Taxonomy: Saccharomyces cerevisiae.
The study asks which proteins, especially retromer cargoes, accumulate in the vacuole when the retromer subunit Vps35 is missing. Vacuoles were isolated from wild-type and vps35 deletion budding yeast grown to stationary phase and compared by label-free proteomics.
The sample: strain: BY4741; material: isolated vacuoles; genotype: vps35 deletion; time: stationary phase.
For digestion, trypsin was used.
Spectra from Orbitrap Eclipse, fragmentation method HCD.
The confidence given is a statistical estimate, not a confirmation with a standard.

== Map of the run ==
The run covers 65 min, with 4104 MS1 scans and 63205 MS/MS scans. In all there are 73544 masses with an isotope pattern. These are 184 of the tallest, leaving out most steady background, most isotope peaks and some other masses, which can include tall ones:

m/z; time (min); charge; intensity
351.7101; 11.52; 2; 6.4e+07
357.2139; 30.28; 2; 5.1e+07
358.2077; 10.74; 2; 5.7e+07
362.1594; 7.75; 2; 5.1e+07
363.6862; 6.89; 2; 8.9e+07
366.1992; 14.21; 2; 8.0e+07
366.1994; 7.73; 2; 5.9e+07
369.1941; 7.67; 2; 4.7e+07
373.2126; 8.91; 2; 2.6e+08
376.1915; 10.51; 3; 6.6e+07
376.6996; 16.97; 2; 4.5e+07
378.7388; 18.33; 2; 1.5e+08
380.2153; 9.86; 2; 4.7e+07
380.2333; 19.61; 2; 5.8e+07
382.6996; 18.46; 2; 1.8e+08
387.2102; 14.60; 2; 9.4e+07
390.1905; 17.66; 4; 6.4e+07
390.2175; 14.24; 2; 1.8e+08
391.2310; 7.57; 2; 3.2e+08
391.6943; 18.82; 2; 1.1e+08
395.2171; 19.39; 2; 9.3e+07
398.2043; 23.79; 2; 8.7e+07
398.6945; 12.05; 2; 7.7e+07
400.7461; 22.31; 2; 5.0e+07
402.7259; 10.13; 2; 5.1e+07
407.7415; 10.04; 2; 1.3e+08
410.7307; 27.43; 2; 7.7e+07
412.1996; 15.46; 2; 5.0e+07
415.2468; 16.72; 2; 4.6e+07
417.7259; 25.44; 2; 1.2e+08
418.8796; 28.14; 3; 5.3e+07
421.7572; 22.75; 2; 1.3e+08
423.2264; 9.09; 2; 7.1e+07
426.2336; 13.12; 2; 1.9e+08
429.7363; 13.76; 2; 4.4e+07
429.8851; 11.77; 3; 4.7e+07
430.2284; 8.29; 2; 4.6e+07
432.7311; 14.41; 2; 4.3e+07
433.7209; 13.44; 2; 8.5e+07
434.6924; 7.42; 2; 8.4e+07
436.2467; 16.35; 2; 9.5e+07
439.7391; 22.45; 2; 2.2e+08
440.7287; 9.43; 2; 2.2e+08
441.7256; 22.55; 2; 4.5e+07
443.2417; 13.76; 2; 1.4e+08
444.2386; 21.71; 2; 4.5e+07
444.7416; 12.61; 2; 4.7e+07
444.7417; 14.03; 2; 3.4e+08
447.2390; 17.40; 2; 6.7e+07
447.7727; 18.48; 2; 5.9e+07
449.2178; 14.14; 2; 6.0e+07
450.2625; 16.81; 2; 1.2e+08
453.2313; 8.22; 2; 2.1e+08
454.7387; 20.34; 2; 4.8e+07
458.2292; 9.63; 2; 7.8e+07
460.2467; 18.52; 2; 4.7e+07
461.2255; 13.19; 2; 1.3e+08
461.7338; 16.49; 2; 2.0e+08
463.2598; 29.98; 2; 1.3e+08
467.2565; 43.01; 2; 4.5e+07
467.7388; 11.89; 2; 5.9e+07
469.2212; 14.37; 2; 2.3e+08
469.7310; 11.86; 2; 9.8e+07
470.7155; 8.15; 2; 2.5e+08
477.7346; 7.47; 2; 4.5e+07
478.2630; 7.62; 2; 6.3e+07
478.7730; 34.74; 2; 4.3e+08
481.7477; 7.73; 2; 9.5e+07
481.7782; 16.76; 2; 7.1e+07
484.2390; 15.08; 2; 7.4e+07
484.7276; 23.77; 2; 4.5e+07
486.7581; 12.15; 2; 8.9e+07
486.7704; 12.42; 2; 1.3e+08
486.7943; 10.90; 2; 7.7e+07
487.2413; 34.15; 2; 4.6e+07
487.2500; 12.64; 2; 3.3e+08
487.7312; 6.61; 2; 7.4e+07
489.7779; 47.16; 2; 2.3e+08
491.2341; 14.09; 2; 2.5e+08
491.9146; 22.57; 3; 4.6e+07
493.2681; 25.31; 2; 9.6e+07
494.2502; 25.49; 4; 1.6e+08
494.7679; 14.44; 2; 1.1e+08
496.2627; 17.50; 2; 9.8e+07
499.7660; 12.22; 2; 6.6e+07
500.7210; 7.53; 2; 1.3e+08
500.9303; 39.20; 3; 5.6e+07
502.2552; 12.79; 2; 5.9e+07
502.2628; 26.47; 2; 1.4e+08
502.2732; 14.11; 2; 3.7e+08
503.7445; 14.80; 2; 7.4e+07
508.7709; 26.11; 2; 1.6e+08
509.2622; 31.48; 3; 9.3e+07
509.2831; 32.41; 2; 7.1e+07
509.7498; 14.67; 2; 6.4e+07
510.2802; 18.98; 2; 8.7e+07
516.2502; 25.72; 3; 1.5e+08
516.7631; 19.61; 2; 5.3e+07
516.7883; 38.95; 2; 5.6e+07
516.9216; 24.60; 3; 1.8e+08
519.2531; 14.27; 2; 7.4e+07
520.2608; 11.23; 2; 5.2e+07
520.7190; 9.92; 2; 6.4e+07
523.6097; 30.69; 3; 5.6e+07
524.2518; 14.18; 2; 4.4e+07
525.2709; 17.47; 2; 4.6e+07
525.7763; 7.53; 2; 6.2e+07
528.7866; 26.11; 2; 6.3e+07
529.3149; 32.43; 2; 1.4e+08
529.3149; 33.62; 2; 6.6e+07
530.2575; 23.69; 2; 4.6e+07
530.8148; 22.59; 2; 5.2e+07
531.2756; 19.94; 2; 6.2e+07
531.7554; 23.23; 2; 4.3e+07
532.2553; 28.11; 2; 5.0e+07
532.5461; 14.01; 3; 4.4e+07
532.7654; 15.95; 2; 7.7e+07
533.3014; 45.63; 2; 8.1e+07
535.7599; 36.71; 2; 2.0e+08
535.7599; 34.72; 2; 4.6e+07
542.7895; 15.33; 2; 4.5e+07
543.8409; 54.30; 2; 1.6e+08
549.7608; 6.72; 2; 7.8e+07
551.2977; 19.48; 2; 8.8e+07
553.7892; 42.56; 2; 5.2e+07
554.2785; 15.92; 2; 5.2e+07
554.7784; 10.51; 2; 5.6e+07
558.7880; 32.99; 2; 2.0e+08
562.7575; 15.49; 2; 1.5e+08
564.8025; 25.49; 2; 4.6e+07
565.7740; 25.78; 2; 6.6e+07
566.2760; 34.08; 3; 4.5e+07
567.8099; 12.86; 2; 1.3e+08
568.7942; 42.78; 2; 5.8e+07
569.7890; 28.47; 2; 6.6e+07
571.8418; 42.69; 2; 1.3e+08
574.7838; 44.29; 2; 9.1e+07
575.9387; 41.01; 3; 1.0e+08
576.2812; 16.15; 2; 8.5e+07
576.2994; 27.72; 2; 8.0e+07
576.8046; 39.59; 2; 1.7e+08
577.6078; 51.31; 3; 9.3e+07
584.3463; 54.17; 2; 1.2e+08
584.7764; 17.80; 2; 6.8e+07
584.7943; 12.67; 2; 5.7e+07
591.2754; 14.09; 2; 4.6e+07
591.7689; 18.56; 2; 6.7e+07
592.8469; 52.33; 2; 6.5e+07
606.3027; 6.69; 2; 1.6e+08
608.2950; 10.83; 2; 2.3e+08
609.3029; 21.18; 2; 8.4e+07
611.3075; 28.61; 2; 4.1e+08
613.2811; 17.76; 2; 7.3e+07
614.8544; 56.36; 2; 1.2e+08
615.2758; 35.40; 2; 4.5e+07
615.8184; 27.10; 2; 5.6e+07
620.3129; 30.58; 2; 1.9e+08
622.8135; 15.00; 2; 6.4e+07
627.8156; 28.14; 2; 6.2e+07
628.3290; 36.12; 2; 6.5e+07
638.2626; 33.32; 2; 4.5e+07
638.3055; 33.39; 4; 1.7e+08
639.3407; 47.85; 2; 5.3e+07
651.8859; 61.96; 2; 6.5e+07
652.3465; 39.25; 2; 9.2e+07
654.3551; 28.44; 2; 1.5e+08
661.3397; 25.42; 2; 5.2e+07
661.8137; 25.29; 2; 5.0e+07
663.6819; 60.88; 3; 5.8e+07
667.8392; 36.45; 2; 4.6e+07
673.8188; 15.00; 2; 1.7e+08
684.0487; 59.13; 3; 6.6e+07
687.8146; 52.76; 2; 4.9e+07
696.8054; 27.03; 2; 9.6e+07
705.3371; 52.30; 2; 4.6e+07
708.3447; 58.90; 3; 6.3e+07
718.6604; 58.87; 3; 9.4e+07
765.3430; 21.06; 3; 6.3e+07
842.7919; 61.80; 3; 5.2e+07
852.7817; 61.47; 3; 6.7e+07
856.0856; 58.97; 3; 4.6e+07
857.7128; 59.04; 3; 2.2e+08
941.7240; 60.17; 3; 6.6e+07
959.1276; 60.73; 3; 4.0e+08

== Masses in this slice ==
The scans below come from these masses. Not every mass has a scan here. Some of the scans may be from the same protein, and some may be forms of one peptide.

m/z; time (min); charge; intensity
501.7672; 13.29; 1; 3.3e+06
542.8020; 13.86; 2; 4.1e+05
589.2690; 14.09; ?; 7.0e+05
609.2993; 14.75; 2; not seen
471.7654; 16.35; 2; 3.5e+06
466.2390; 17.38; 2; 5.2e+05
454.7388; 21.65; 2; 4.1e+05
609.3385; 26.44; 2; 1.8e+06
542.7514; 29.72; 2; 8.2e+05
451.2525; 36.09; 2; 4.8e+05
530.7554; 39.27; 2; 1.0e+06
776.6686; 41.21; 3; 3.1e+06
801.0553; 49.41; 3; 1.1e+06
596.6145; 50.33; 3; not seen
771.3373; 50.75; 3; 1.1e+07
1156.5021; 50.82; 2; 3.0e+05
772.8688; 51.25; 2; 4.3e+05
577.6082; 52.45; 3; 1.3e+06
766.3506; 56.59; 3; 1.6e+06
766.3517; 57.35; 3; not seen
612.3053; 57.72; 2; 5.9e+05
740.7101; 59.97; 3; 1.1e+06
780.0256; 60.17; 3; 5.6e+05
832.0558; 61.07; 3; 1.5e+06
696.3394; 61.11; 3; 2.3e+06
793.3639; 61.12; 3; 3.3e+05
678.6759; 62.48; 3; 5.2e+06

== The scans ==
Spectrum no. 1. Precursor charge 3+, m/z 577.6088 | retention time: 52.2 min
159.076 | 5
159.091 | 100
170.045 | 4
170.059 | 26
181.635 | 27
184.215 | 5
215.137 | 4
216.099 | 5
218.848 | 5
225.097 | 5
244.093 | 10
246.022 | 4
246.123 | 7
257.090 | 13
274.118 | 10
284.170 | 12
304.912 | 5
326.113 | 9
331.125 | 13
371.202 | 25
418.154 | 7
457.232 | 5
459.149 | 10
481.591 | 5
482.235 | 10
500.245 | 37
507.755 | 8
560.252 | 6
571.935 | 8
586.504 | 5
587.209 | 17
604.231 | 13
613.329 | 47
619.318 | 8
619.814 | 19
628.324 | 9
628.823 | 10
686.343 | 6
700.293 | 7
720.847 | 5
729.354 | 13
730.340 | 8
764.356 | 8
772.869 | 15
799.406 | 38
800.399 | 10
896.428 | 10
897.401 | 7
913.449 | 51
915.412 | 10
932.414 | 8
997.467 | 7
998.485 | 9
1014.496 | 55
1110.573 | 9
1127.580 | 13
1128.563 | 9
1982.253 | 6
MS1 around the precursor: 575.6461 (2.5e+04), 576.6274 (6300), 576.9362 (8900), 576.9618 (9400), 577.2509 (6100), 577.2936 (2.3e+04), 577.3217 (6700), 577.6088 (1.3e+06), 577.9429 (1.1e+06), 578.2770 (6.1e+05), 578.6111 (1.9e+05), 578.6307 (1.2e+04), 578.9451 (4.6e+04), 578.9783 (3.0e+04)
Proposed peptide: WSSDQLTNWLESHK
How sure: very strong
Close rivals: -
From: Meiotic sister chromatid recombination protein 1 (MSC1, Q03104)
Labelled peaks:
imm W 159.091
int. LT 215.137
int. TN 216.099
int. SH 225.097
int. DQ 244.093
a2 246.123
b2 274.118
y2 284.170
int. SDQ 331.125
y3 371.202
int. SSDQ 418.154
y7^2+ 457.232
y4-H2O 482.235
y4 500.245
y8^2+ 507.755
precursor-NH3^3+ 571.935
b5-NH3 587.209
b5 604.231
y5 613.329
y10-H2O^2+ 619.318
y10-NH3^2+ 619.814
y10^2+ 628.324
y10^2+ M+1 628.823
b6-NH3 700.293
y12^2+ 729.354
y13-NH3^2+ 764.356
y13^2+ 772.869
y6 799.406
y7-NH3 896.428
y7 913.449
b8 932.414
y8-NH3 997.467
y8 1014.496
y9 1127.580

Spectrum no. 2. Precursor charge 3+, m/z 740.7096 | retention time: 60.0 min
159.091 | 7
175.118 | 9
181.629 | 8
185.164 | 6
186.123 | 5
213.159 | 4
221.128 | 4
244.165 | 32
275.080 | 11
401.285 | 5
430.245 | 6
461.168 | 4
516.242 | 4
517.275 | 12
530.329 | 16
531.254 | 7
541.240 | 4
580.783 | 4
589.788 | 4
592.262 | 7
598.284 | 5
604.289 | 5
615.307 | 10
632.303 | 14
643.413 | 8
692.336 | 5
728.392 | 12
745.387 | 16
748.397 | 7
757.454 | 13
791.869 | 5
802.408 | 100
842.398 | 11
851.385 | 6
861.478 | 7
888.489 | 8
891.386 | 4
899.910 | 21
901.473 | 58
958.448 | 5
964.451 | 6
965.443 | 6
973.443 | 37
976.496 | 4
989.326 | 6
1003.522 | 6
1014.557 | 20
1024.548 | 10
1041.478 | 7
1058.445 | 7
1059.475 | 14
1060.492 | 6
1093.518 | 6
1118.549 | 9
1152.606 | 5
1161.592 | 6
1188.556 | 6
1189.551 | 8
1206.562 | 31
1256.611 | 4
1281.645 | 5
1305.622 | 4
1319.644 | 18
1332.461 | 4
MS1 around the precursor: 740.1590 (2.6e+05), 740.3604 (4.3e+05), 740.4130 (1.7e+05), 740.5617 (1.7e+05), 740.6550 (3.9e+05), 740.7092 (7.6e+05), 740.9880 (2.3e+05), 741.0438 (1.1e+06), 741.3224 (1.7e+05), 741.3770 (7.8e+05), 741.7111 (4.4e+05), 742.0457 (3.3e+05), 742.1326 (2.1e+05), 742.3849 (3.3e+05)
Proposed peptide: GKTDNVIN[Deamidated]DTFLVGLDSWPK
How sure: strong
Close rivals: -
From: Meiotic sister chromatid recombination protein 1 (MSC1, Q03104)
Labelled peaks:
imm W 159.091
int. VI-CO 185.164
b2 186.123
int. VI 213.159
y2 244.165
y3 430.245
b5 516.242
y4 517.275
b6-NH3 598.284
b6 615.307
y5 632.303
b7 728.392
y6 745.387
y7 802.408
y8 901.473
b9 958.448
y9 1014.557
b10-H2O 1041.478
b11-H2O 1188.556
b11-H2O M+1 1189.551
b11 1206.562
b12 1319.644

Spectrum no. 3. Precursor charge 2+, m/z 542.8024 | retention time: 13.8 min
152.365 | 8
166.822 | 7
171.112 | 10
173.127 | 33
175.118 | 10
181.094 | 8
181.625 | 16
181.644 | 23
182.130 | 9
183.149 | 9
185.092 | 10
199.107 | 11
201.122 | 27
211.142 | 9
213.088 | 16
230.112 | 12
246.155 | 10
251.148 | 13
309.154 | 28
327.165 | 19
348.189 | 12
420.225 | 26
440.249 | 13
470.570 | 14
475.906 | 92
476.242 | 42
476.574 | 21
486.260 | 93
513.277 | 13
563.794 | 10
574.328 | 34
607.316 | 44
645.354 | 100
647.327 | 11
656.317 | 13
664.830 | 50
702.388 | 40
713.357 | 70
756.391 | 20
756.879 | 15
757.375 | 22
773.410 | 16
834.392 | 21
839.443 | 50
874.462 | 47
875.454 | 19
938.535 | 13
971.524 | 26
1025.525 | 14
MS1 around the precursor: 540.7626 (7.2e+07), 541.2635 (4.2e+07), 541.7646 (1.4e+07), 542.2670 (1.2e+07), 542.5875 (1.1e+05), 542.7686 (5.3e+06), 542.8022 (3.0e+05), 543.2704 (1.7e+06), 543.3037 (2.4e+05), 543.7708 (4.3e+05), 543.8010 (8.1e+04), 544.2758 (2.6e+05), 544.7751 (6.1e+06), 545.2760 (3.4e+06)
Proposed peptide: IPTQPTVSNK
How sure: very strong
Close rivals: -
From: GPI mannosyltransferase 1 (GPI14, P47088)
Labelled peaks:
a2 183.149
b2 211.142
int. PTQ-H2O 309.154
int. PTQ 327.165
y3 348.189
b4 440.249
y9^2+ 486.260
y6 645.354
y7-NH3 756.391
y7 773.410
y8 874.462
y9 971.524

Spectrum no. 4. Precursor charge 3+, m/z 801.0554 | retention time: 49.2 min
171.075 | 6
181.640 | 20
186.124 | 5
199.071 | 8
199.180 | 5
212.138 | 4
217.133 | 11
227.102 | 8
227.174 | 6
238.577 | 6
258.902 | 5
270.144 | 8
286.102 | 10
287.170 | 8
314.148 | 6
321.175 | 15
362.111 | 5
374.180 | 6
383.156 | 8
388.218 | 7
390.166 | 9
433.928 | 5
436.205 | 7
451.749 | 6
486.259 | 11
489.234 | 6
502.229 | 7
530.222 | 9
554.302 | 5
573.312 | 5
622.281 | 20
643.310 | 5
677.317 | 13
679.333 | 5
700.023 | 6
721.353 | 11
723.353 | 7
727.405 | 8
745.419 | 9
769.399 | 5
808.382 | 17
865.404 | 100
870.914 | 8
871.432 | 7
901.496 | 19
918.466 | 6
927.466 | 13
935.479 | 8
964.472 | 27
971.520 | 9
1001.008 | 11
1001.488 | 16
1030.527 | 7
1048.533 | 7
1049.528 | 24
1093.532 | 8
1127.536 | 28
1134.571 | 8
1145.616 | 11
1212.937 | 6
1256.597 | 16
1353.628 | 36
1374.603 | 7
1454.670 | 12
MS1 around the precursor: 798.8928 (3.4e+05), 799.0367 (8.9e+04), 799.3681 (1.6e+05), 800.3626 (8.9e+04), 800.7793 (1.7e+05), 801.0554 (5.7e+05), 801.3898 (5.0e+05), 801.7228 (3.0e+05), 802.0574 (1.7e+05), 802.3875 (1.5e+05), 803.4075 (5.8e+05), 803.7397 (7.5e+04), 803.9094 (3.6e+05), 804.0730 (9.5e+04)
Proposed peptide: ESSPFLTK[Carbamidomethyl]TPEYVGSVWDSSK
How sure: moderate
Close rivals: -
From: Meiotic sister chromatid recombination protein 1 (MSC1, Q03104), if the peptide is right
Labelled peaks:
b2-H2O 199.071
int. PE 227.102
b3-H2O 286.102
int. TK[Carbamidomethyl] 287.170
y3 321.175
b4-H2O 383.156
int. TK[Carbamidomethyl]T 388.218
int. PEY 390.166
y4 436.205
int. PEYV 489.234
b5-H2O 530.222
y5 622.281
b6-H2O 643.310
y12^2+ 677.317
y18^3+ 700.023
y6 721.353
int. PFLTK[Carbamidomethyl]T 745.419
y7 808.382
y8 865.404
y15^2+ 870.914
y16-H2O^2+ 918.466
y16^2+ 927.466
y9 964.472
y17^2+ 1001.008
b9-H2O 1030.527
b9 1048.533
y18^2+ 1049.528
y10 1127.536
y11 1256.597
y12 1353.628
y13 1454.670

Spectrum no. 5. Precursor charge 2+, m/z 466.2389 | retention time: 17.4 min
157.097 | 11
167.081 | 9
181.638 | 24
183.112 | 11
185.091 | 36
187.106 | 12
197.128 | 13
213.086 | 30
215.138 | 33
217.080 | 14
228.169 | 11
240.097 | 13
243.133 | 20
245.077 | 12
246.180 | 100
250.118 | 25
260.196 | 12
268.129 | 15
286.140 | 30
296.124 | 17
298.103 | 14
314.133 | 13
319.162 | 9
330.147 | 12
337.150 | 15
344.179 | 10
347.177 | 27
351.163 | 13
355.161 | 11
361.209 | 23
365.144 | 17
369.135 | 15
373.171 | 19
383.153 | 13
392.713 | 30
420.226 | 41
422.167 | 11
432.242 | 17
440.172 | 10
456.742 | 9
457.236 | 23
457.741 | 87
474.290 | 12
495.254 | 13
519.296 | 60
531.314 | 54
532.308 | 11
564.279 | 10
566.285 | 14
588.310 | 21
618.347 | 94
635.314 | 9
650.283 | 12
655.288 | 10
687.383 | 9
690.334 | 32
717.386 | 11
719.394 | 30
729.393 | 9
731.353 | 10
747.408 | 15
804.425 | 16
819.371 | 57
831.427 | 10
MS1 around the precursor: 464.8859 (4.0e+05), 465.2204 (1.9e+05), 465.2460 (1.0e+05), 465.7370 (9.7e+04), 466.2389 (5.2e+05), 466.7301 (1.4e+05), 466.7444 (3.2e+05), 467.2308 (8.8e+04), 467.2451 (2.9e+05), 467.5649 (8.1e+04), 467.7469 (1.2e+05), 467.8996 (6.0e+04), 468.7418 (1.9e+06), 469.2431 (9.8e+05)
Proposed peptide: DVELNDVK
How sure: weak
Close rivals: -
From: DNA ligase 1 (CDC9, P04819), if the peptide is right
Labelled peaks:
a2 187.106
y2-H2O 228.169
y2 246.180
y3-NH3 344.179
y3 361.209
b4 457.236
y6 717.386

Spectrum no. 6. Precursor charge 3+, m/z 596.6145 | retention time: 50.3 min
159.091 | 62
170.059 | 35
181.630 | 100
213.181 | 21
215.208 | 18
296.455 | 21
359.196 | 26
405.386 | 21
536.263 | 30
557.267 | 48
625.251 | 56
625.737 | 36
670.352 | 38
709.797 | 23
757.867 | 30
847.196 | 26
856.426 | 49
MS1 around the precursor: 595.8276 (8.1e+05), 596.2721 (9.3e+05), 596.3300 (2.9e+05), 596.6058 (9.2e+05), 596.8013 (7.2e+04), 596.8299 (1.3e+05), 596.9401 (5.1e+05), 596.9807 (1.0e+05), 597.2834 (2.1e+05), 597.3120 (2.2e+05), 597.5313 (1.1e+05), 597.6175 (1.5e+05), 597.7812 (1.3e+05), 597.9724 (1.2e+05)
Proposed peptide: WSSDQLTNWLESHK[Carbamidomethyl]
How sure: very weak
Close rivals: WSSDQLTNWLE[Carbamidomethyl]SHK [very weak]; WSSDQLTNWLESH[Carbamidomethyl]K [very weak]
The site of the modification is ambiguous.
From: Meiotic sister chromatid recombination protein 1 (MSC1, Q03104), if the peptide is right
Labelled peaks for the first candidate:
imm W 159.091
y8^2+ 536.263
y4 557.267
y5 670.352
y12^2+ 757.867
y6 856.426

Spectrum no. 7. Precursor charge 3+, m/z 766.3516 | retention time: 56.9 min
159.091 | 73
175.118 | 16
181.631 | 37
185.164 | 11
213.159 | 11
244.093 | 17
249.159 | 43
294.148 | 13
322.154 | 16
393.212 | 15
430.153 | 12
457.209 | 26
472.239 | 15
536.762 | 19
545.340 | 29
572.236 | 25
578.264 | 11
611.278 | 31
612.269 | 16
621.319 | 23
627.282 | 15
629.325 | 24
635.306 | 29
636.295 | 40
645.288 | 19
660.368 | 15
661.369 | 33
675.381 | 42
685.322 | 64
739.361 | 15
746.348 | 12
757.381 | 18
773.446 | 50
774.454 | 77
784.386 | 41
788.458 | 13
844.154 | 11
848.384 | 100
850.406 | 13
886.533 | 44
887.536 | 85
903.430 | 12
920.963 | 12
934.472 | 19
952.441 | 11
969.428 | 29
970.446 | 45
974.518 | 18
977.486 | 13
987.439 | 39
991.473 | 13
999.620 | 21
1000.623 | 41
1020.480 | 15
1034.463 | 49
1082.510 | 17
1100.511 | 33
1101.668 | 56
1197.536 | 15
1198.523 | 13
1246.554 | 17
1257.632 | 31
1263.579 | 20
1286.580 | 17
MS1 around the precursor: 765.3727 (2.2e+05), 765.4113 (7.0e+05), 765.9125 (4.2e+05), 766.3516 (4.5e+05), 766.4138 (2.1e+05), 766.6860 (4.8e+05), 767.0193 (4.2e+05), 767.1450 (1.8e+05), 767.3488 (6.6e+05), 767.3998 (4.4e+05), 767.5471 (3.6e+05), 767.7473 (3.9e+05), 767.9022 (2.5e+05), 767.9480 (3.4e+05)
Proposed peptide: ENSANLKDDIYWYLDYM[Oxidation]K
How sure: very strong
Close rivals: -
From: Meiotic sister chromatid recombination protein 1 (MSC1, Q03104)
Labelled peaks:
imm W 159.091
b2 244.093
y2 294.148
y3-CH4SO 393.212
y3 457.209
int. LKDD 472.239
y4 572.236
int. DIYW 578.264
b6-H2O 611.278
b6-NH3 612.269
y5-CH4SO 621.319
y5 685.322
b7-H2O 739.361
b7 757.381
y6-CH4SO 784.386
y6 848.384
b9-H2O 969.428
b9 987.439
y7 1034.463
b10-H2O 1082.510
b10 1100.511
y8 1197.536
b11-NH3 1246.554
b11 1263.579
Probably co-isolated: GDAGETLILDGLTVR, charge 2, m/z 765.41; its peaks: y1 175.118, b5 430.153, y5 545.340, y6 660.368, y7 773.446, y8 886.533, y9 999.620

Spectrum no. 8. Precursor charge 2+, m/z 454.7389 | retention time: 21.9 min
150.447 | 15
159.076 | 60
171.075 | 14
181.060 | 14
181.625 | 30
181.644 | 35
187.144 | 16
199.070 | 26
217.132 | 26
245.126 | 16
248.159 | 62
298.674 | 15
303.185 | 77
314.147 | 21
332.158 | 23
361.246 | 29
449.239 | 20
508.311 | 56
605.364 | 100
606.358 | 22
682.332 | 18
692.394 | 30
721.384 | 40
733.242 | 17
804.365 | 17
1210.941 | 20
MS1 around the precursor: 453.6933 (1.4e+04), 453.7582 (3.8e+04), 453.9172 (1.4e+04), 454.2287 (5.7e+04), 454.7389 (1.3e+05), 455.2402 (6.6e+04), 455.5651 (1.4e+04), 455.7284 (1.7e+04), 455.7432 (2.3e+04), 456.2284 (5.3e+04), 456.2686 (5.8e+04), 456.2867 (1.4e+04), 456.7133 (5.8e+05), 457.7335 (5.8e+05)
Proposed peptide: ESSPFLTK
How sure: very strong
Close rivals: -
From: Meiotic sister chromatid recombination protein 1 (MSC1, Q03104)
Labelled peaks:
b2-H2O 199.070
int. PF-CO 217.132
int. PF 245.126
y2 248.159
y5^2+ 303.185
int. SPF-H2O 314.147
int. SPF 332.158
y3 361.246
y4 508.311
y5 605.364
y6 692.394

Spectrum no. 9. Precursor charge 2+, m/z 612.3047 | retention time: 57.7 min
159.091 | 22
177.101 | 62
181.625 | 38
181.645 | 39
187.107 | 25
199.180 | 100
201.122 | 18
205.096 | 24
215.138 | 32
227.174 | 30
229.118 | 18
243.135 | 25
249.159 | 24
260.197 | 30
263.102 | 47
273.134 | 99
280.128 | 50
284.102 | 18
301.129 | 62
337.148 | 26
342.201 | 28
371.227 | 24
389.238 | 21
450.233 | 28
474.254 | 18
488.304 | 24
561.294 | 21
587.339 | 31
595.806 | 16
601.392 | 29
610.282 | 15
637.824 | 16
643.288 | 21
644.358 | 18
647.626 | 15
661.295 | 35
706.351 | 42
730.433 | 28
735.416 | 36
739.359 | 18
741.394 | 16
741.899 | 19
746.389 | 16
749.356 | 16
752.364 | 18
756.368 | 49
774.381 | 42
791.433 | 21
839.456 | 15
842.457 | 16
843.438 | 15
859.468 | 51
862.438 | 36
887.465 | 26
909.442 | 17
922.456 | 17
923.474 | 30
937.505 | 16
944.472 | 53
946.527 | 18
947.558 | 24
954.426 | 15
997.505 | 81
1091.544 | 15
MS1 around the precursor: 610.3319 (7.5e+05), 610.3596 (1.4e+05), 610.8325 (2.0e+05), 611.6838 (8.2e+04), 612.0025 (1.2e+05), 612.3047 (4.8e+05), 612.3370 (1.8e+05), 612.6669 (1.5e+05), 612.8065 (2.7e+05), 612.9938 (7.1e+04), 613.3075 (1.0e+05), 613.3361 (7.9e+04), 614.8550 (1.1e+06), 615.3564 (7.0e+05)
Proposed peptide: NWSK[Carboxymethyl]SILGFN
How sure: moderate
Close rivals: -
From: Meiotic sister chromatid recombination protein 1 (MSC1, Q03104), if the peptide is right
Labelled peaks:
imm W 159.091
y2-NH3 263.102
a2 273.134
y2 280.128
b2-NH3 284.102
b2 301.129
y3 337.148
int. SILG 371.227
y4 450.233
int. SK[Carboxymethyl]SI 474.254
b5-H2O 643.288
b5 661.295
b6-H2O 756.368
b6 774.381
a7 859.468
b7 887.465
y8 923.474
b8 944.472
b9 1091.544

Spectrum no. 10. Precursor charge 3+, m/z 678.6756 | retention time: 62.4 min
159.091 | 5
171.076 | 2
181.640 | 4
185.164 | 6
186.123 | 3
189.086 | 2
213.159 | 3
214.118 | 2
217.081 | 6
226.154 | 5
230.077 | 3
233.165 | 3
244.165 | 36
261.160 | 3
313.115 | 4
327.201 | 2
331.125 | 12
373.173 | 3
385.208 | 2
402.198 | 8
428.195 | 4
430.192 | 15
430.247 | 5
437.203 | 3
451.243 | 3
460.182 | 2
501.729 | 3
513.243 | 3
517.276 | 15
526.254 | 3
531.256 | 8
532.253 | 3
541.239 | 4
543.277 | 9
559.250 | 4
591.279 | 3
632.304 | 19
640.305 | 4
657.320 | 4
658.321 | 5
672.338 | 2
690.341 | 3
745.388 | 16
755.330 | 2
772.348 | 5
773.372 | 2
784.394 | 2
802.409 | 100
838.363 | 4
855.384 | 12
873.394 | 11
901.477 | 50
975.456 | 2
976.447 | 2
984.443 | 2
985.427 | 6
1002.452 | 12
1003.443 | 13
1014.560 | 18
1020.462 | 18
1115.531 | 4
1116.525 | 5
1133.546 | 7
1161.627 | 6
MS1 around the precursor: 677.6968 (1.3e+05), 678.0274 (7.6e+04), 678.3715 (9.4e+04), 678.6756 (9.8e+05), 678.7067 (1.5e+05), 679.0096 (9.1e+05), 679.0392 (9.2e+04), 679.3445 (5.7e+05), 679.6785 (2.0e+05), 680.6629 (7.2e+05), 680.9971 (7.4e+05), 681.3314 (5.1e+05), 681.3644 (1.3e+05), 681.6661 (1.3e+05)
Against scan 2, the neutral mass is about 186.10 Da lighter. The peaks in common include that scan's y2, y3, y4, y5, y6, y7, y8 and y9. Shifted by that mass: scan 2's b9 to 772.348 (b7 here), b11 to 1020.462 (b9 here), b12 to 1133.546 (b10 here).
Proposed peptide: TDNVINDTFLVGLDSWPK
How sure: very strong
Close rivals: -
From: Meiotic sister chromatid recombination protein 1 (MSC1, Q03104)
Labelled peaks:
imm W 159.091
int. VI-CO 185.164
int. NV-CO 186.123
a2 189.086
int. VI 213.159
int. NV 214.118
b2 217.081
y2-H2O 226.154
int. DN 230.077
int. FL-CO 233.165
y2 244.165
int. FL 261.160
b3-H2O 313.115
int. NVI 327.201
b3 331.125
int. GLDS 373.173
int. VGLD 385.208
a4 402.198
b4 430.192
y3 430.247
y8^2+ 451.243
y4 517.276
b5-NH3 526.254
b5 543.277
y5 632.304
b6 657.320
y6 745.388
b7 772.348
y7-H2O 784.394
y7 802.409
b8-H2O 855.384
b8 873.394
y8 901.477
b9-H2O 1002.452
b9-NH3 1003.443
y9 1014.560
b9 1020.462
b10-H2O 1115.531
b10-NH3 1116.525
b10 1133.546
y10 1161.627

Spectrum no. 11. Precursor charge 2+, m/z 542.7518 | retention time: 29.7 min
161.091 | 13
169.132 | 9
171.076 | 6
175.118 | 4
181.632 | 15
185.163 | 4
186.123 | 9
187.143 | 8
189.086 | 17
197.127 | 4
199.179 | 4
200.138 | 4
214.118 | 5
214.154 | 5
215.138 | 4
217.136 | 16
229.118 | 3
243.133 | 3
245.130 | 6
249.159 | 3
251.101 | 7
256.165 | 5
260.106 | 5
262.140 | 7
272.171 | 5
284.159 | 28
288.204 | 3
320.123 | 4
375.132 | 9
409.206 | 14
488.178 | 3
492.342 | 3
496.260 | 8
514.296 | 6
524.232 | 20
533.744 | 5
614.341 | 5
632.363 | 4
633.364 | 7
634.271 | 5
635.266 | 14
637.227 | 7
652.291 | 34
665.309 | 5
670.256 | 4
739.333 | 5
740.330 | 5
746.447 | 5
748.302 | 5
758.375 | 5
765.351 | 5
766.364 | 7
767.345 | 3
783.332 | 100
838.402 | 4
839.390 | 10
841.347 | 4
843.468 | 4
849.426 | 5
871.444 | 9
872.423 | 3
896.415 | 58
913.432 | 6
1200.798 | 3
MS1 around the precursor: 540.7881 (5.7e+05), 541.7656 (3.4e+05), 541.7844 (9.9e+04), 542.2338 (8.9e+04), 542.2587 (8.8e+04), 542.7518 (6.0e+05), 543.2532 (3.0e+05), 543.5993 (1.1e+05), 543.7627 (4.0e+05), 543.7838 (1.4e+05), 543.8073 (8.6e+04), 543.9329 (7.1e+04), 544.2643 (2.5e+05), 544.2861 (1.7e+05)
Proposed peptide: STIMQDFDK
How sure: very strong
Close rivals: -
From: Meiotic sister chromatid recombination protein 1 (MSC1, Q03104)
Labelled peaks:
a2 161.091
b2-H2O 171.076
int. TI-CO 187.143
b2 189.086
int. TI-H2O 197.127
int. TI 215.138
int. IM-CO 217.136
int. IM 245.130
int. MQ 260.106
y2 262.140
b3-H2O 284.159
int. MQD 375.132
y3 409.206
y4 524.232
precursor-H2O^2+ 533.744
y5-NH3 635.266
y5 652.291
y6 783.332
y7 896.415

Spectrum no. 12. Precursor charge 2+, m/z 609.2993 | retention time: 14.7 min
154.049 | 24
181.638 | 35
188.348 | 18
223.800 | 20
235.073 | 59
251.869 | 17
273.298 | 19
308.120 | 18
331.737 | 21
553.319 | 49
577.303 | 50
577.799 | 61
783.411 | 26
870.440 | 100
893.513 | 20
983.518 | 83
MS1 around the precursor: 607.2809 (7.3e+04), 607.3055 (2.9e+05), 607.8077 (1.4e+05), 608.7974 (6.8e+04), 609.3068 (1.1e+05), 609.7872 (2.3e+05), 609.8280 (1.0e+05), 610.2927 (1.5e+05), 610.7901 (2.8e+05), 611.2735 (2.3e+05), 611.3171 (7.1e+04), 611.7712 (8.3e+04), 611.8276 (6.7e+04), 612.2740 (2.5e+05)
Proposed peptide: SM[Oxidation]LSTEHQLR
How sure: strong
Close rivals: -
From: Meiotic sister chromatid recombination protein 1 (MSC1, Q03104)
Labelled peaks:
b2 235.073
y4 553.319
precursor-CH4SO^2+ 577.303
precursor-CH4SO^2+ M+1 577.799
y6 783.411
y7 870.440
y8 983.518

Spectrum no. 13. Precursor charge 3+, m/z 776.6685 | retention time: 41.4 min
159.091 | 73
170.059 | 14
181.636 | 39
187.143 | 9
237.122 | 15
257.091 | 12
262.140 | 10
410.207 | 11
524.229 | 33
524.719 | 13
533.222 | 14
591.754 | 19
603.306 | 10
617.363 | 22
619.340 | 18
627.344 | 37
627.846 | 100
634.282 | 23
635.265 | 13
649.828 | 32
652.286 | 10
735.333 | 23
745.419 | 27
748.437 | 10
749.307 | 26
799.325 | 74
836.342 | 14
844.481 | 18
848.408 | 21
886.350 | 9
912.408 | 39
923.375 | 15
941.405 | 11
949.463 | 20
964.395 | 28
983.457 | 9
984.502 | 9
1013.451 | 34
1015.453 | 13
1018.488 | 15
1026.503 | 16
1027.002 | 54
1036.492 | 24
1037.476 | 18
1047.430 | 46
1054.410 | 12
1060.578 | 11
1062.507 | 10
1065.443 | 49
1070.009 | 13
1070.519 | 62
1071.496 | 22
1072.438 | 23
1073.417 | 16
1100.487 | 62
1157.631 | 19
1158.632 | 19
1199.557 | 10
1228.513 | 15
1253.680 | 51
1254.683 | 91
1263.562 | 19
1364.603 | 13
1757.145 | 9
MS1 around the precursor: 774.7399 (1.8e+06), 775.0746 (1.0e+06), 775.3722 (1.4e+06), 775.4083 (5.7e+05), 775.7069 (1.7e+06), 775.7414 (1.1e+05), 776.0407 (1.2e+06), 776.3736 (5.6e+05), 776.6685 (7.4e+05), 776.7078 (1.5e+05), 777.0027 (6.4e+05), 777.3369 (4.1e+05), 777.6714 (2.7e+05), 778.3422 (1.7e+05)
Against scan 11, this peptide measures about 1243.49 Da heavier. The peaks in common include that scan's y2, y4 and y5.
Proposed peptide: KDDFQDSQTYSTIM[Oxidation]QDFDK
How sure: very strong
Close rivals: -
From: Meiotic sister chromatid recombination protein 1 (MSC1, Q03104)
Labelled peaks:
y2 262.140
y4 524.229
b9-NH3^2+ 524.719
b9^2+ 533.222
b5 634.282
y5-NH3 635.265
y5 652.286
b6 749.307
y6 799.325
b7 836.342
y7-CH4SO 848.408
y7 912.408
y8-CH4SO 949.463
b8 964.395
y8 1013.451
y9-CH4SO 1036.492
b9-H2O 1047.430
b9 1065.443
y9 1100.487
y10-CH4SO 1199.557
b10 1228.513
y10 1263.562
y11 1364.603
Probably co-isolated: WSGENTQHMPPSQVQSLLER, charge 3, m/z 775.37; its peaks: y5 617.363, y6 745.419, y7 844.481, y11 1253.680

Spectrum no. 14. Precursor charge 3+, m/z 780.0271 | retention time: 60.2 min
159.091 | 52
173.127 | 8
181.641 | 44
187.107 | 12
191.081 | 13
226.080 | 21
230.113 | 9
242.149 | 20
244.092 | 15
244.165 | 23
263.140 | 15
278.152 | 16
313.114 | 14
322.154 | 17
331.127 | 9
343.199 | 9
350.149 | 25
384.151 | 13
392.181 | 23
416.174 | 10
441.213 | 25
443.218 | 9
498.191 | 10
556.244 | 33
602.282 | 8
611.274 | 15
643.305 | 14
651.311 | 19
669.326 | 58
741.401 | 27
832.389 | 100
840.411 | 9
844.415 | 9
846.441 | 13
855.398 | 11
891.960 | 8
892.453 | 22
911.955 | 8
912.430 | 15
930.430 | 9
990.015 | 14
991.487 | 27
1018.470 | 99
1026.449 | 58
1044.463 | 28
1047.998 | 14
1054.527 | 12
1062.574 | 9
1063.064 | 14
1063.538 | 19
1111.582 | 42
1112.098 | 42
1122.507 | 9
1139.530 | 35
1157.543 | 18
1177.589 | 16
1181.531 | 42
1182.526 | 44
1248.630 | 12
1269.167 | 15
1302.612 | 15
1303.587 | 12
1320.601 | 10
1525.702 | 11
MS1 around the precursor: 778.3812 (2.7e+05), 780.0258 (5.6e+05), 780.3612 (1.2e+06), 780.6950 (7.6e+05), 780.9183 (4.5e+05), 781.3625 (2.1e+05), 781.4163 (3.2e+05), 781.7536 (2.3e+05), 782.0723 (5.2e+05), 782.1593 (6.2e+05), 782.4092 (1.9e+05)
Proposed peptide: ENSANLK[Carbamidomethyl]DDIYWYLDYMK
How sure: moderate
Close rivals: -
From: Meiotic sister chromatid recombination protein 1 (MSC1, Q03104), if the peptide is right
Labelled peaks:
imm W 159.091
b2-H2O 226.080
b2 244.092
y2 278.152
b3-H2O 313.114
int. YW-CO 322.154
b3 331.127
int. YW 350.149
b4-H2O 384.151
int. DIY 392.181
y3 441.213
b5-H2O 498.191
y4 556.244
b6-H2O 611.274
y5-H2O 651.311
y5 669.326
y6 832.389
y12^2+ 855.398
y7 1018.470
b9-H2O 1026.449
b9 1044.463
y16^2+ 1047.998
b10-H2O 1139.530
b10 1157.543
y8 1181.531
y8 M+1 1182.526
b11-H2O 1302.612
b11-NH3 1303.587
b11 1320.601

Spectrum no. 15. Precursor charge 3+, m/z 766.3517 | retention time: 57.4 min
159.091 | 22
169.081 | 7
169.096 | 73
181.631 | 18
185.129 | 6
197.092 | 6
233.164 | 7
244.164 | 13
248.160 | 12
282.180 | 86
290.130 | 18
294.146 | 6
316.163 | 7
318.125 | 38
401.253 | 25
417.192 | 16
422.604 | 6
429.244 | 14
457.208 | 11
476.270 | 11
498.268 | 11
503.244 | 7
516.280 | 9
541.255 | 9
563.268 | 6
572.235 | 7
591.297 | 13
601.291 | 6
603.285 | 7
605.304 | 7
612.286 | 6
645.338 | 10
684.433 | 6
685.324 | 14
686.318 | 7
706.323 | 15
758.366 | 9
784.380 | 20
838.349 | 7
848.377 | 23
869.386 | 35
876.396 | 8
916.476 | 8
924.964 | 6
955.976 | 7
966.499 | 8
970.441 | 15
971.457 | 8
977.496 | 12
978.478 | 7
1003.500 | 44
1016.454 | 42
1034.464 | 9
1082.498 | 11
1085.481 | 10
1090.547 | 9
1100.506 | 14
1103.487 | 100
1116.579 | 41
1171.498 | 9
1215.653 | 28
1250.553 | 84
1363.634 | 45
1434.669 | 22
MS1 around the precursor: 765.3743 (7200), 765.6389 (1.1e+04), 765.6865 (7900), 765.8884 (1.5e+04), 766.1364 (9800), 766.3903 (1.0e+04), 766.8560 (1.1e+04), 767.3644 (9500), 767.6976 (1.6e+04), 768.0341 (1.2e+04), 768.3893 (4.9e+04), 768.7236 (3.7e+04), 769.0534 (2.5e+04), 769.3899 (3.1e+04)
The same precursor as scan 7 and at about the same time. The peaks in common include that scan's b10, y2, y3, y4, y5, y6 and y7.
Proposed peptide: ENSANLKDDIYWYLDYM[Oxidation]K
How sure: strong
Close rivals: -
From: Meiotic sister chromatid recombination protein 1 (MSC1, Q03104)
Labelled peaks:
imm W 159.091
y2 294.146
y3 457.208
y4 572.235
y5 685.324
y6-CH4SO 784.380
y6 848.377
y7-H2O 1016.454
y7 1034.464
b10-H2O 1082.498
b10 1100.506

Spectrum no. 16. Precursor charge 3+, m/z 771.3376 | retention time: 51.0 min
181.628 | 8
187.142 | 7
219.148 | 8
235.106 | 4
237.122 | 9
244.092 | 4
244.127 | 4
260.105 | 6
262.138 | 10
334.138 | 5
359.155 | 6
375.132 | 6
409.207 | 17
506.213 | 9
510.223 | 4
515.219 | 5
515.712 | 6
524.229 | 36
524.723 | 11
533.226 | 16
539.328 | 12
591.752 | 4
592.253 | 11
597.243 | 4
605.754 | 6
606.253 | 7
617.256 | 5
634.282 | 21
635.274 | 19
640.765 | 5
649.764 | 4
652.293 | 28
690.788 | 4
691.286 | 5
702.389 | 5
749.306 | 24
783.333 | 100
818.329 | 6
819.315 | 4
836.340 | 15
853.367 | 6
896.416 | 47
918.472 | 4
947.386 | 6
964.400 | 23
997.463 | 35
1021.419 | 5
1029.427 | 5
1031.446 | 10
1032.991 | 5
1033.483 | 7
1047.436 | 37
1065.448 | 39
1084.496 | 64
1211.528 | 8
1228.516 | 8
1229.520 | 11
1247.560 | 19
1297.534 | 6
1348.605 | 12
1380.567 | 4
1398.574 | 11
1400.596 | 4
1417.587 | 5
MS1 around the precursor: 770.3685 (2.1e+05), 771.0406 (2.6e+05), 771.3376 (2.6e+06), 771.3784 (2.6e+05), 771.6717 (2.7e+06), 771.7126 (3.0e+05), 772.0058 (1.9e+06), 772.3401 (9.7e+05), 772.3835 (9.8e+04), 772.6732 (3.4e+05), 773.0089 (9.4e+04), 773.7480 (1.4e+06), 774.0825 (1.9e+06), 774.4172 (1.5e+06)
Relative to scan 13, the neutral mass is about 15.99 Da lighter. Shared peaks include that scan's b7, b8, b9, b9^2+, b10, y2, y4 and y5. Shifted by that mass: scan 13's y6 to 783.333, y7 to 896.416, y8 to 997.463, y9 to 1084.496, y10 to 1247.560.
Proposed peptide: KDDFQDSQTYSTIMQDFDK
How sure: very strong
Close rivals: -
From: Meiotic sister chromatid recombination protein 1 (MSC1, Q03104)
Labelled peaks:
int. QD 244.092
b2 244.127
int. MQ 260.105
y2 262.138
b3 359.155
int. MQD 375.132
y3 409.207
y4 524.229
b9^2+ 533.226
b10-H2O^2+ 605.754
b10-H2O^2+ M+1 606.253
b5-NH3 617.256
b5 634.282
b11-NH3^2+ 649.764
y5 652.293
b6 749.306
y6 783.333
b7-H2O 818.329
b7-NH3 819.315
b7 836.340
y7 896.416
b8 964.400
y8 997.463
b9-H2O 1047.436
b9 1065.448
y9 1084.496
b10 1228.516
b10 M+1 1229.520
y10 1247.560
b11-H2O 1297.534
y11 1348.605
b12-H2O 1398.574

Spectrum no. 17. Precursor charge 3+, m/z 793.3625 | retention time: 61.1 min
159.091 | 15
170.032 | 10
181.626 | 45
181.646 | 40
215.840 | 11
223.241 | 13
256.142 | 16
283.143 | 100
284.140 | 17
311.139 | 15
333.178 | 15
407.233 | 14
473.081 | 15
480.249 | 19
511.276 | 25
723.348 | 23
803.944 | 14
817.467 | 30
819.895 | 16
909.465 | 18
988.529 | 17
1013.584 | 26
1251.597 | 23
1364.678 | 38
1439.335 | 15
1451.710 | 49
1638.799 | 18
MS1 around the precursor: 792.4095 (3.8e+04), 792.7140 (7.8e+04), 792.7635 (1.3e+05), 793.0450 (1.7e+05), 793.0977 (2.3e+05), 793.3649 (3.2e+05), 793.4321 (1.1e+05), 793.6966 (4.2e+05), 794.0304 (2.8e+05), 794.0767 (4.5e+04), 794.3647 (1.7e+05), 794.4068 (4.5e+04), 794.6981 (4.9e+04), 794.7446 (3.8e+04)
Proposed peptide: YFDNSNWSLDDIK[Carbamidomethyl]GWFADK
How sure: weak
Close rivals: -
From: Meiotic sister chromatid recombination protein 1 (MSC1, Q03104), if the peptide is right
Labelled peaks:
imm W 159.091
a2 283.143
b2 311.139
y3 333.178
y4 480.249
y8^2+ 511.276
y6 723.348
y10 1251.597
y11 1364.678
y12 1451.710

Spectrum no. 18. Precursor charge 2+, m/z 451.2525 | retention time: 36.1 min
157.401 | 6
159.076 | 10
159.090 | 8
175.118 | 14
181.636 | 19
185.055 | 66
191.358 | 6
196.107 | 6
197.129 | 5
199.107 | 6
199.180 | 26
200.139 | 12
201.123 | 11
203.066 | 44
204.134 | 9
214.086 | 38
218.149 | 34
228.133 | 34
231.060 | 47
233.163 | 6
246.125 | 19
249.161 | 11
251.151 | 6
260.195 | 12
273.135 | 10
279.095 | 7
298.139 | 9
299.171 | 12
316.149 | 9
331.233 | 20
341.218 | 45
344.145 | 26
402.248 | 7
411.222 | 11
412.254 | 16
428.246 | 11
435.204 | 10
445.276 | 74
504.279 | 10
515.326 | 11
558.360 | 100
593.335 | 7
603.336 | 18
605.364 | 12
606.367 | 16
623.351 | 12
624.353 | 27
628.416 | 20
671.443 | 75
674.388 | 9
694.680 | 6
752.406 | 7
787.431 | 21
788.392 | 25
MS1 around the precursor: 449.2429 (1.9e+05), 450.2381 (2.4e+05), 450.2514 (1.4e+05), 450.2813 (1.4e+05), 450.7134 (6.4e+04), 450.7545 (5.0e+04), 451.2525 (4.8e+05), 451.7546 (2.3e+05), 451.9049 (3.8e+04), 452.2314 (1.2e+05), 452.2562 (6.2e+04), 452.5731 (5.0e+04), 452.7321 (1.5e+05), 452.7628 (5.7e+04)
Proposed peptide: DDLINLAK
How sure: very strong
Close rivals: -
From: Meiotic sister chromatid recombination protein 1 (MSC1, Q03104)
Labelled peaks:
y2-H2O 200.139
y2-NH3 201.123
a2 203.066
y2 218.149
int. IN 228.133
b2 231.060
int. NLA 299.171
a3 316.149
y3 331.233
int. LIN 341.218
b3 344.145
int. INLA 412.254
y4-NH3 428.246
y4 445.276
y5 558.360
y6 671.443

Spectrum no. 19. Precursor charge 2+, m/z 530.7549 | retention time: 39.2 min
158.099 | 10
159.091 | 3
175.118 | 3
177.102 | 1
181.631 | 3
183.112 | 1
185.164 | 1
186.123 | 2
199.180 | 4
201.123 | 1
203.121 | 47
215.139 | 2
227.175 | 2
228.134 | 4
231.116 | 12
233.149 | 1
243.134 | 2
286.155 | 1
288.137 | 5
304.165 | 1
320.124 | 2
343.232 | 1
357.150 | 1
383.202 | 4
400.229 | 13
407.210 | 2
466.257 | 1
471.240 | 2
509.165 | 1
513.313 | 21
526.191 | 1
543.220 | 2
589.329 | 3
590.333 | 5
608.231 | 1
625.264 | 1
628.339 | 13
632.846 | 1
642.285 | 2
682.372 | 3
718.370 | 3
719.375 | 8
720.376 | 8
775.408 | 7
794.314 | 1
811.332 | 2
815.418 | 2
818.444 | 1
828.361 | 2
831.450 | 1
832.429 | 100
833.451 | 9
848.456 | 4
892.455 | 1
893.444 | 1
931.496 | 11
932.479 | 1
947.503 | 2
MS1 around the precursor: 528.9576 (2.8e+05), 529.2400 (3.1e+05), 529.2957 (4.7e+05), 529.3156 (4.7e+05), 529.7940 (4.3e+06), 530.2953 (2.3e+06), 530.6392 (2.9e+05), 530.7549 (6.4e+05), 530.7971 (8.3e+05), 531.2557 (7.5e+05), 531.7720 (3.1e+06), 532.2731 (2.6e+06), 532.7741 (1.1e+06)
Proposed peptide: none found

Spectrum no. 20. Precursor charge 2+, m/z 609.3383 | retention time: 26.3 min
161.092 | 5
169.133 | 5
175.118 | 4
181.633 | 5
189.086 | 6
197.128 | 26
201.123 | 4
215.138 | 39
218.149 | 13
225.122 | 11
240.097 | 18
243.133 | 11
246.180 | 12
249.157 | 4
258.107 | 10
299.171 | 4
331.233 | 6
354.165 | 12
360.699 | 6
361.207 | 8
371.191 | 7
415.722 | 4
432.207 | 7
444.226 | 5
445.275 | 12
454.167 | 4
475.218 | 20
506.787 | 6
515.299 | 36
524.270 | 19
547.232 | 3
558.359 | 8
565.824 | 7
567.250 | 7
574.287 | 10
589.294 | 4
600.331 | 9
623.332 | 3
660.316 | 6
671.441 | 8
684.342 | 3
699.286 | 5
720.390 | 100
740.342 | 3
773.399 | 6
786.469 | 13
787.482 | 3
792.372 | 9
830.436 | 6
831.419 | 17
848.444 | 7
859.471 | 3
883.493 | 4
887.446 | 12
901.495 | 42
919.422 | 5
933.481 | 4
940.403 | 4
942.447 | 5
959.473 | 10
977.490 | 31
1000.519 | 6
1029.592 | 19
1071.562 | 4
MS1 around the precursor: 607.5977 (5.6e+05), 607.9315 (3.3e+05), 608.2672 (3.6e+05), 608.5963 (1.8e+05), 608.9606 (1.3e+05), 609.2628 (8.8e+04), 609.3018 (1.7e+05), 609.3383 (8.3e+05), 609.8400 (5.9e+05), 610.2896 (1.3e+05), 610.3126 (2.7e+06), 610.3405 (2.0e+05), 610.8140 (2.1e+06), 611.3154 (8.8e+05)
Against scan 18, the neutral mass is about 316.17 Da heavier. The peaks in common include scan 18's y2, y3, y4, y5 and y6. Shifted by that mass: that scan's b2 to 547.232 (b5 here), b3 to 660.316 (b6 here).
Proposed peptide: STKDDLINLAK
How sure: very strong
Close rivals: -
From: Meiotic sister chromatid recombination protein 1 (MSC1, Q03104)
Labelled peaks:
a2 161.092
b2 189.086
y2-NH3 201.123
y2 218.149
b3-H2O 299.171
y3 331.233
b4 432.207
b8^2+ 444.226
y4 445.275
y9-NH3^2+ 506.787
y9^2+ 515.299
b5 547.232
y5 558.359
y10^2+ 565.824
precursor-H2O^2+ 600.331
b6 660.316
y6 671.441
b7 773.399
y7 786.469
y8-H2O 883.493
b8 887.446
y8 901.495
b9 1000.519
y9 1029.592
b10 1071.562

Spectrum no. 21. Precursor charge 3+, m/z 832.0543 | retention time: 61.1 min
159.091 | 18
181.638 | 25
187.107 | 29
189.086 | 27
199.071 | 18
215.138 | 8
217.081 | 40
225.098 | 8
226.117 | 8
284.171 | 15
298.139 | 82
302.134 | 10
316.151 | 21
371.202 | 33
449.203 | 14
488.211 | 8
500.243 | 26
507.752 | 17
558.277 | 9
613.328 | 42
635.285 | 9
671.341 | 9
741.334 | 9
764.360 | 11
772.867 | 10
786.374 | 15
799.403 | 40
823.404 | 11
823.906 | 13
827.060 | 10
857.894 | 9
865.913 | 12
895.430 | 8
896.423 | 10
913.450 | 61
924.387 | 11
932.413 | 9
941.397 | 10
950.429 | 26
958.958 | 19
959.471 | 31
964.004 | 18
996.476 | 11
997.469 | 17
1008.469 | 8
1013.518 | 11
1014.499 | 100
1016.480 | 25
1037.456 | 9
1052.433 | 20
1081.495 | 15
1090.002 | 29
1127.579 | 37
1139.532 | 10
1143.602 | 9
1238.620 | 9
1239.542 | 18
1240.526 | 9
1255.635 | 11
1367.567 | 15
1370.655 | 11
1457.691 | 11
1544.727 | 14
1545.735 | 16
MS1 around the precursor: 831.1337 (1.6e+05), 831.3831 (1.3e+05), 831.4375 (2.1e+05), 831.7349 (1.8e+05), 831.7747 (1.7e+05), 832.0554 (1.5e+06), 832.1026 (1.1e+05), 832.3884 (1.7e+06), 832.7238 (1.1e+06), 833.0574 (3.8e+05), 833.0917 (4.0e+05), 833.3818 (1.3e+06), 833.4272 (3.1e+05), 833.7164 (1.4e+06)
Against scan 1, this peptide measures about 763.34 Da heavier. Shared peaks include that scan's y4, y5, y6, y7, y8, y8^2+, y9 and y13^2+. Moved by the same mass: that scan's b2 to 1037.456 (b8 here), b5 to 1367.567 (b11 here).
Proposed peptide: DTVFDK[Carboxymethyl]WSSDQLTNWLESHK
How sure: moderate
Close rivals: -
From: Meiotic sister chromatid recombination protein 1 (MSC1, Q03104), if the peptide is right
Labelled peaks:
imm W 159.091
a2 189.086
b2-H2O 199.071
int. LT 215.138
b2 217.081
int. SH 225.098
y2 284.171
b3-H2O 298.139
int. DK[Carboxymethyl] 302.134
b3 316.151
y3 371.202
int. FDK[Carboxymethyl] 449.203
int. DK[Carboxymethyl]W 488.211
y4 500.243
y8^2+ 507.752
y5 613.328
y13^2+ 772.867
y6 799.403
y14^2+ 865.913
y7-H2O 895.430
y7-NH3 896.423
y7 913.450
b7-H2O 932.413
b7 950.429
y15^2+ 958.958
y8-H2O 996.476
y8-NH3 997.469
y8 1014.499
y16^2+ 1016.480
b8 1037.456
y17-NH3^2+ 1081.495
y17^2+ 1090.002
y9 1127.579
y18^2+ 1139.532
y10-NH3 1238.620
y10 1255.635
b11 1367.567
y11 1370.655
y12 1457.691
y13 1544.727
y13 M+1 1545.735

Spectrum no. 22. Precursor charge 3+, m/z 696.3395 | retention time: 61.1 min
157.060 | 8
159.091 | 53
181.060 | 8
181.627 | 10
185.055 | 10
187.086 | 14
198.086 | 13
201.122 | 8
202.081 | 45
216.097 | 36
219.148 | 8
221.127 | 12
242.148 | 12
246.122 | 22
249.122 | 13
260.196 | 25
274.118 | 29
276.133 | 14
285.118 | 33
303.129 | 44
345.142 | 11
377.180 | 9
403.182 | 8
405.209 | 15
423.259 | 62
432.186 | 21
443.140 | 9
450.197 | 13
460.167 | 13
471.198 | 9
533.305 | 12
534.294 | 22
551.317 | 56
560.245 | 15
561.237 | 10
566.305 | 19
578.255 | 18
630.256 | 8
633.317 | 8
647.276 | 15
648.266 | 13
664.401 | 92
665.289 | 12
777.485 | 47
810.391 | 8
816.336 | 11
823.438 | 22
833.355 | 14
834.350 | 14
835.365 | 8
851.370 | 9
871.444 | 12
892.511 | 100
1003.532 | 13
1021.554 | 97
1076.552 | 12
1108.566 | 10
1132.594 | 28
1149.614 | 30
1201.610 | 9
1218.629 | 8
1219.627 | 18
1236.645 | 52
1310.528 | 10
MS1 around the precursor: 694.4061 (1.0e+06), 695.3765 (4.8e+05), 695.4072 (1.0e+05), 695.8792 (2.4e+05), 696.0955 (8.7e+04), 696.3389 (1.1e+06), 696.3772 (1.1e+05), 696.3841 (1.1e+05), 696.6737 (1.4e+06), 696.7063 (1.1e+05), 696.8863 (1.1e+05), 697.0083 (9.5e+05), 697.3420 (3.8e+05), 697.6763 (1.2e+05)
Proposed peptide: SNTFQSWSQEDLLQYLK
How sure: very strong
Close rivals: -
From: Meiotic sister chromatid recombination protein 1 (MSC1, Q03104)
Labelled peaks:
imm W 159.091
b2-NH3 185.055
int. NT-H2O 198.086
b2 202.081
int. NT 216.097
int. TF-CO 221.127
int. LQ 242.148
int. SW-CO 246.122
int. TF 249.122
y2 260.196
int. SW 274.118
int. FQ 276.133
b3-H2O 285.118
b3 303.129
int. SQE 345.142
int. TFQ 377.180
int. LQY 405.209
y3 423.259
b4-H2O 432.186
b4 450.197
int. SQED 460.167
y4-H2O 533.305
y4-NH3 534.294
y4 551.317
b5-H2O 560.245
y9-H2O^2+ 566.305
b5 578.255
b6-H2O 647.276
b6-NH3 648.266
y5 664.401
b6 665.289
y6 777.485
b7-H2O 833.355
b7 851.370
y7 892.511
y8 1021.554
y9-NH3 1132.594
y9 1149.614
y10-H2O 1218.629
y10-NH3 1219.627
y10 1236.645
b11 1310.528

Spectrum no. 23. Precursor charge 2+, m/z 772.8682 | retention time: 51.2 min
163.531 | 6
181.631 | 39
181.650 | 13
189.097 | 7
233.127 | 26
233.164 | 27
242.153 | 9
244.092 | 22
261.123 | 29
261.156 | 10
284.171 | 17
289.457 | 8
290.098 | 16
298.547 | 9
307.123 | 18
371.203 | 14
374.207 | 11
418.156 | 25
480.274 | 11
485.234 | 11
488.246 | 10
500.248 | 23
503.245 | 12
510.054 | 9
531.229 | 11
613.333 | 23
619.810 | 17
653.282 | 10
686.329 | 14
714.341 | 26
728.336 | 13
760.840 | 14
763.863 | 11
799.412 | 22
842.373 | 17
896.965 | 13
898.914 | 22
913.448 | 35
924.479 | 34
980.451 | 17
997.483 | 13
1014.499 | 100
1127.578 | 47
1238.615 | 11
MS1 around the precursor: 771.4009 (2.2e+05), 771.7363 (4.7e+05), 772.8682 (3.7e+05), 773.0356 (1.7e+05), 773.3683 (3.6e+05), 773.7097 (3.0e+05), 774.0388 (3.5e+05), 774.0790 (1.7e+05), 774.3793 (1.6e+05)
Against scan 1, this peptide measures about 186.08 Da lighter. Recurring here: scan 1's y2, y3, y4, y5, y6, y7, y8 and y9. Shifted by that mass: scan 1's b5 to 418.156 (b4 here).
Proposed peptide: SSDQLTNWLESHK
How sure: very strong
Close rivals: -
From: Meiotic sister chromatid recombination protein 1 (MSC1, Q03104)
Labelled peaks:
int. DQ 244.092
y2 284.171
b3 290.098
y3 371.203
b4 418.156
y4 500.248
y5 613.333
y10-NH3^2+ 619.810
precursor-H2O^2+ 763.863
y6 799.412
y7 913.448
y8-NH3 997.483
y8 1014.499
y9 1127.578
y10-NH3 1238.615

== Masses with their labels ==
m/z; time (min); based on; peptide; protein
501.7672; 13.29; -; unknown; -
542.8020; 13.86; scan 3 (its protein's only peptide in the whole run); IPTQPTVSNK; GPI14 (rests on one peptide)
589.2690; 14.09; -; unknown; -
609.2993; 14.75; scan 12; SM[Oxidation]LSTEHQLR; MSC1
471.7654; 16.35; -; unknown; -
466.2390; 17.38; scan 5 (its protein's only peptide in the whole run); DVELNDVK (uncertain); CDC9, if the peptide is right (rests on one peptide)
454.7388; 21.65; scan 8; ESSPFLTK; MSC1
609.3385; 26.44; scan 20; STKDDLINLAK; MSC1
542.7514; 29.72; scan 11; STIMQDFDK; MSC1
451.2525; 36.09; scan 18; DDLINLAK; MSC1
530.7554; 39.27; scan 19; unknown; -
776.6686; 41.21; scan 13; KDDFQDSQTYSTIM[Oxidation]QDFDK; MSC1
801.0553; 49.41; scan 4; ESSPFLTK[Carbamidomethyl]TPEYVGSVWDSSK (uncertain); MSC1, if the peptide is right
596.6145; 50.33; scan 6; WSSDQLTNWLESHK[Carbamidomethyl] (only a guess); MSC1, if the peptide is right
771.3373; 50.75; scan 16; KDDFQDSQTYSTIMQDFDK; MSC1
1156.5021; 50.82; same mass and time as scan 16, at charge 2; KDDFQDSQTYSTIMQDFDK; MSC1
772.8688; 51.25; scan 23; SSDQLTNWLESHK; MSC1
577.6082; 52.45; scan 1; WSSDQLTNWLESHK; MSC1
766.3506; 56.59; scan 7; ENSANLKDDIYWYLDYM[Oxidation]K; MSC1
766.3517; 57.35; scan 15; ENSANLKDDIYWYLDYM[Oxidation]K; MSC1
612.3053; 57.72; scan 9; NWSK[Carboxymethyl]SILGFN (uncertain); MSC1, if the peptide is right
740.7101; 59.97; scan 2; GKTDNVIN[Deamidated]DTFLVGLDSWPK; MSC1
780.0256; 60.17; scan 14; ENSANLK[Carbamidomethyl]DDIYWYLDYMK (uncertain); MSC1, if the peptide is right
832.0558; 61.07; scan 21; DTVFDK[Carboxymethyl]WSSDQLTNWLESHK (uncertain); MSC1, if the peptide is right
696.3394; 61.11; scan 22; SNTFQSWSQEDLLQYLK; MSC1
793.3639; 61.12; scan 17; YFDNSNWSLDDIK[Carbamidomethyl]GWFADK (only a guess); MSC1, if the peptide is right
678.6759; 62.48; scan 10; TDNVINDTFLVGLDSWPK; MSC1

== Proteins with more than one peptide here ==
- Scans 1, 2, 7, 8, 10, 11, 12, 13, 15, 16, 18, 20, 22 and 23: 12 peptides of Meiotic sister chromatid recombination protein 1 (MSC1, Q03104). These scans cover residues 242-255, 275-292, 294-301, 326-345, 360-369, 409-427, 444-460 and 470-480 of its 513 residues. Scans 4, 6, 9, 14, 17 and 21 may belong here too.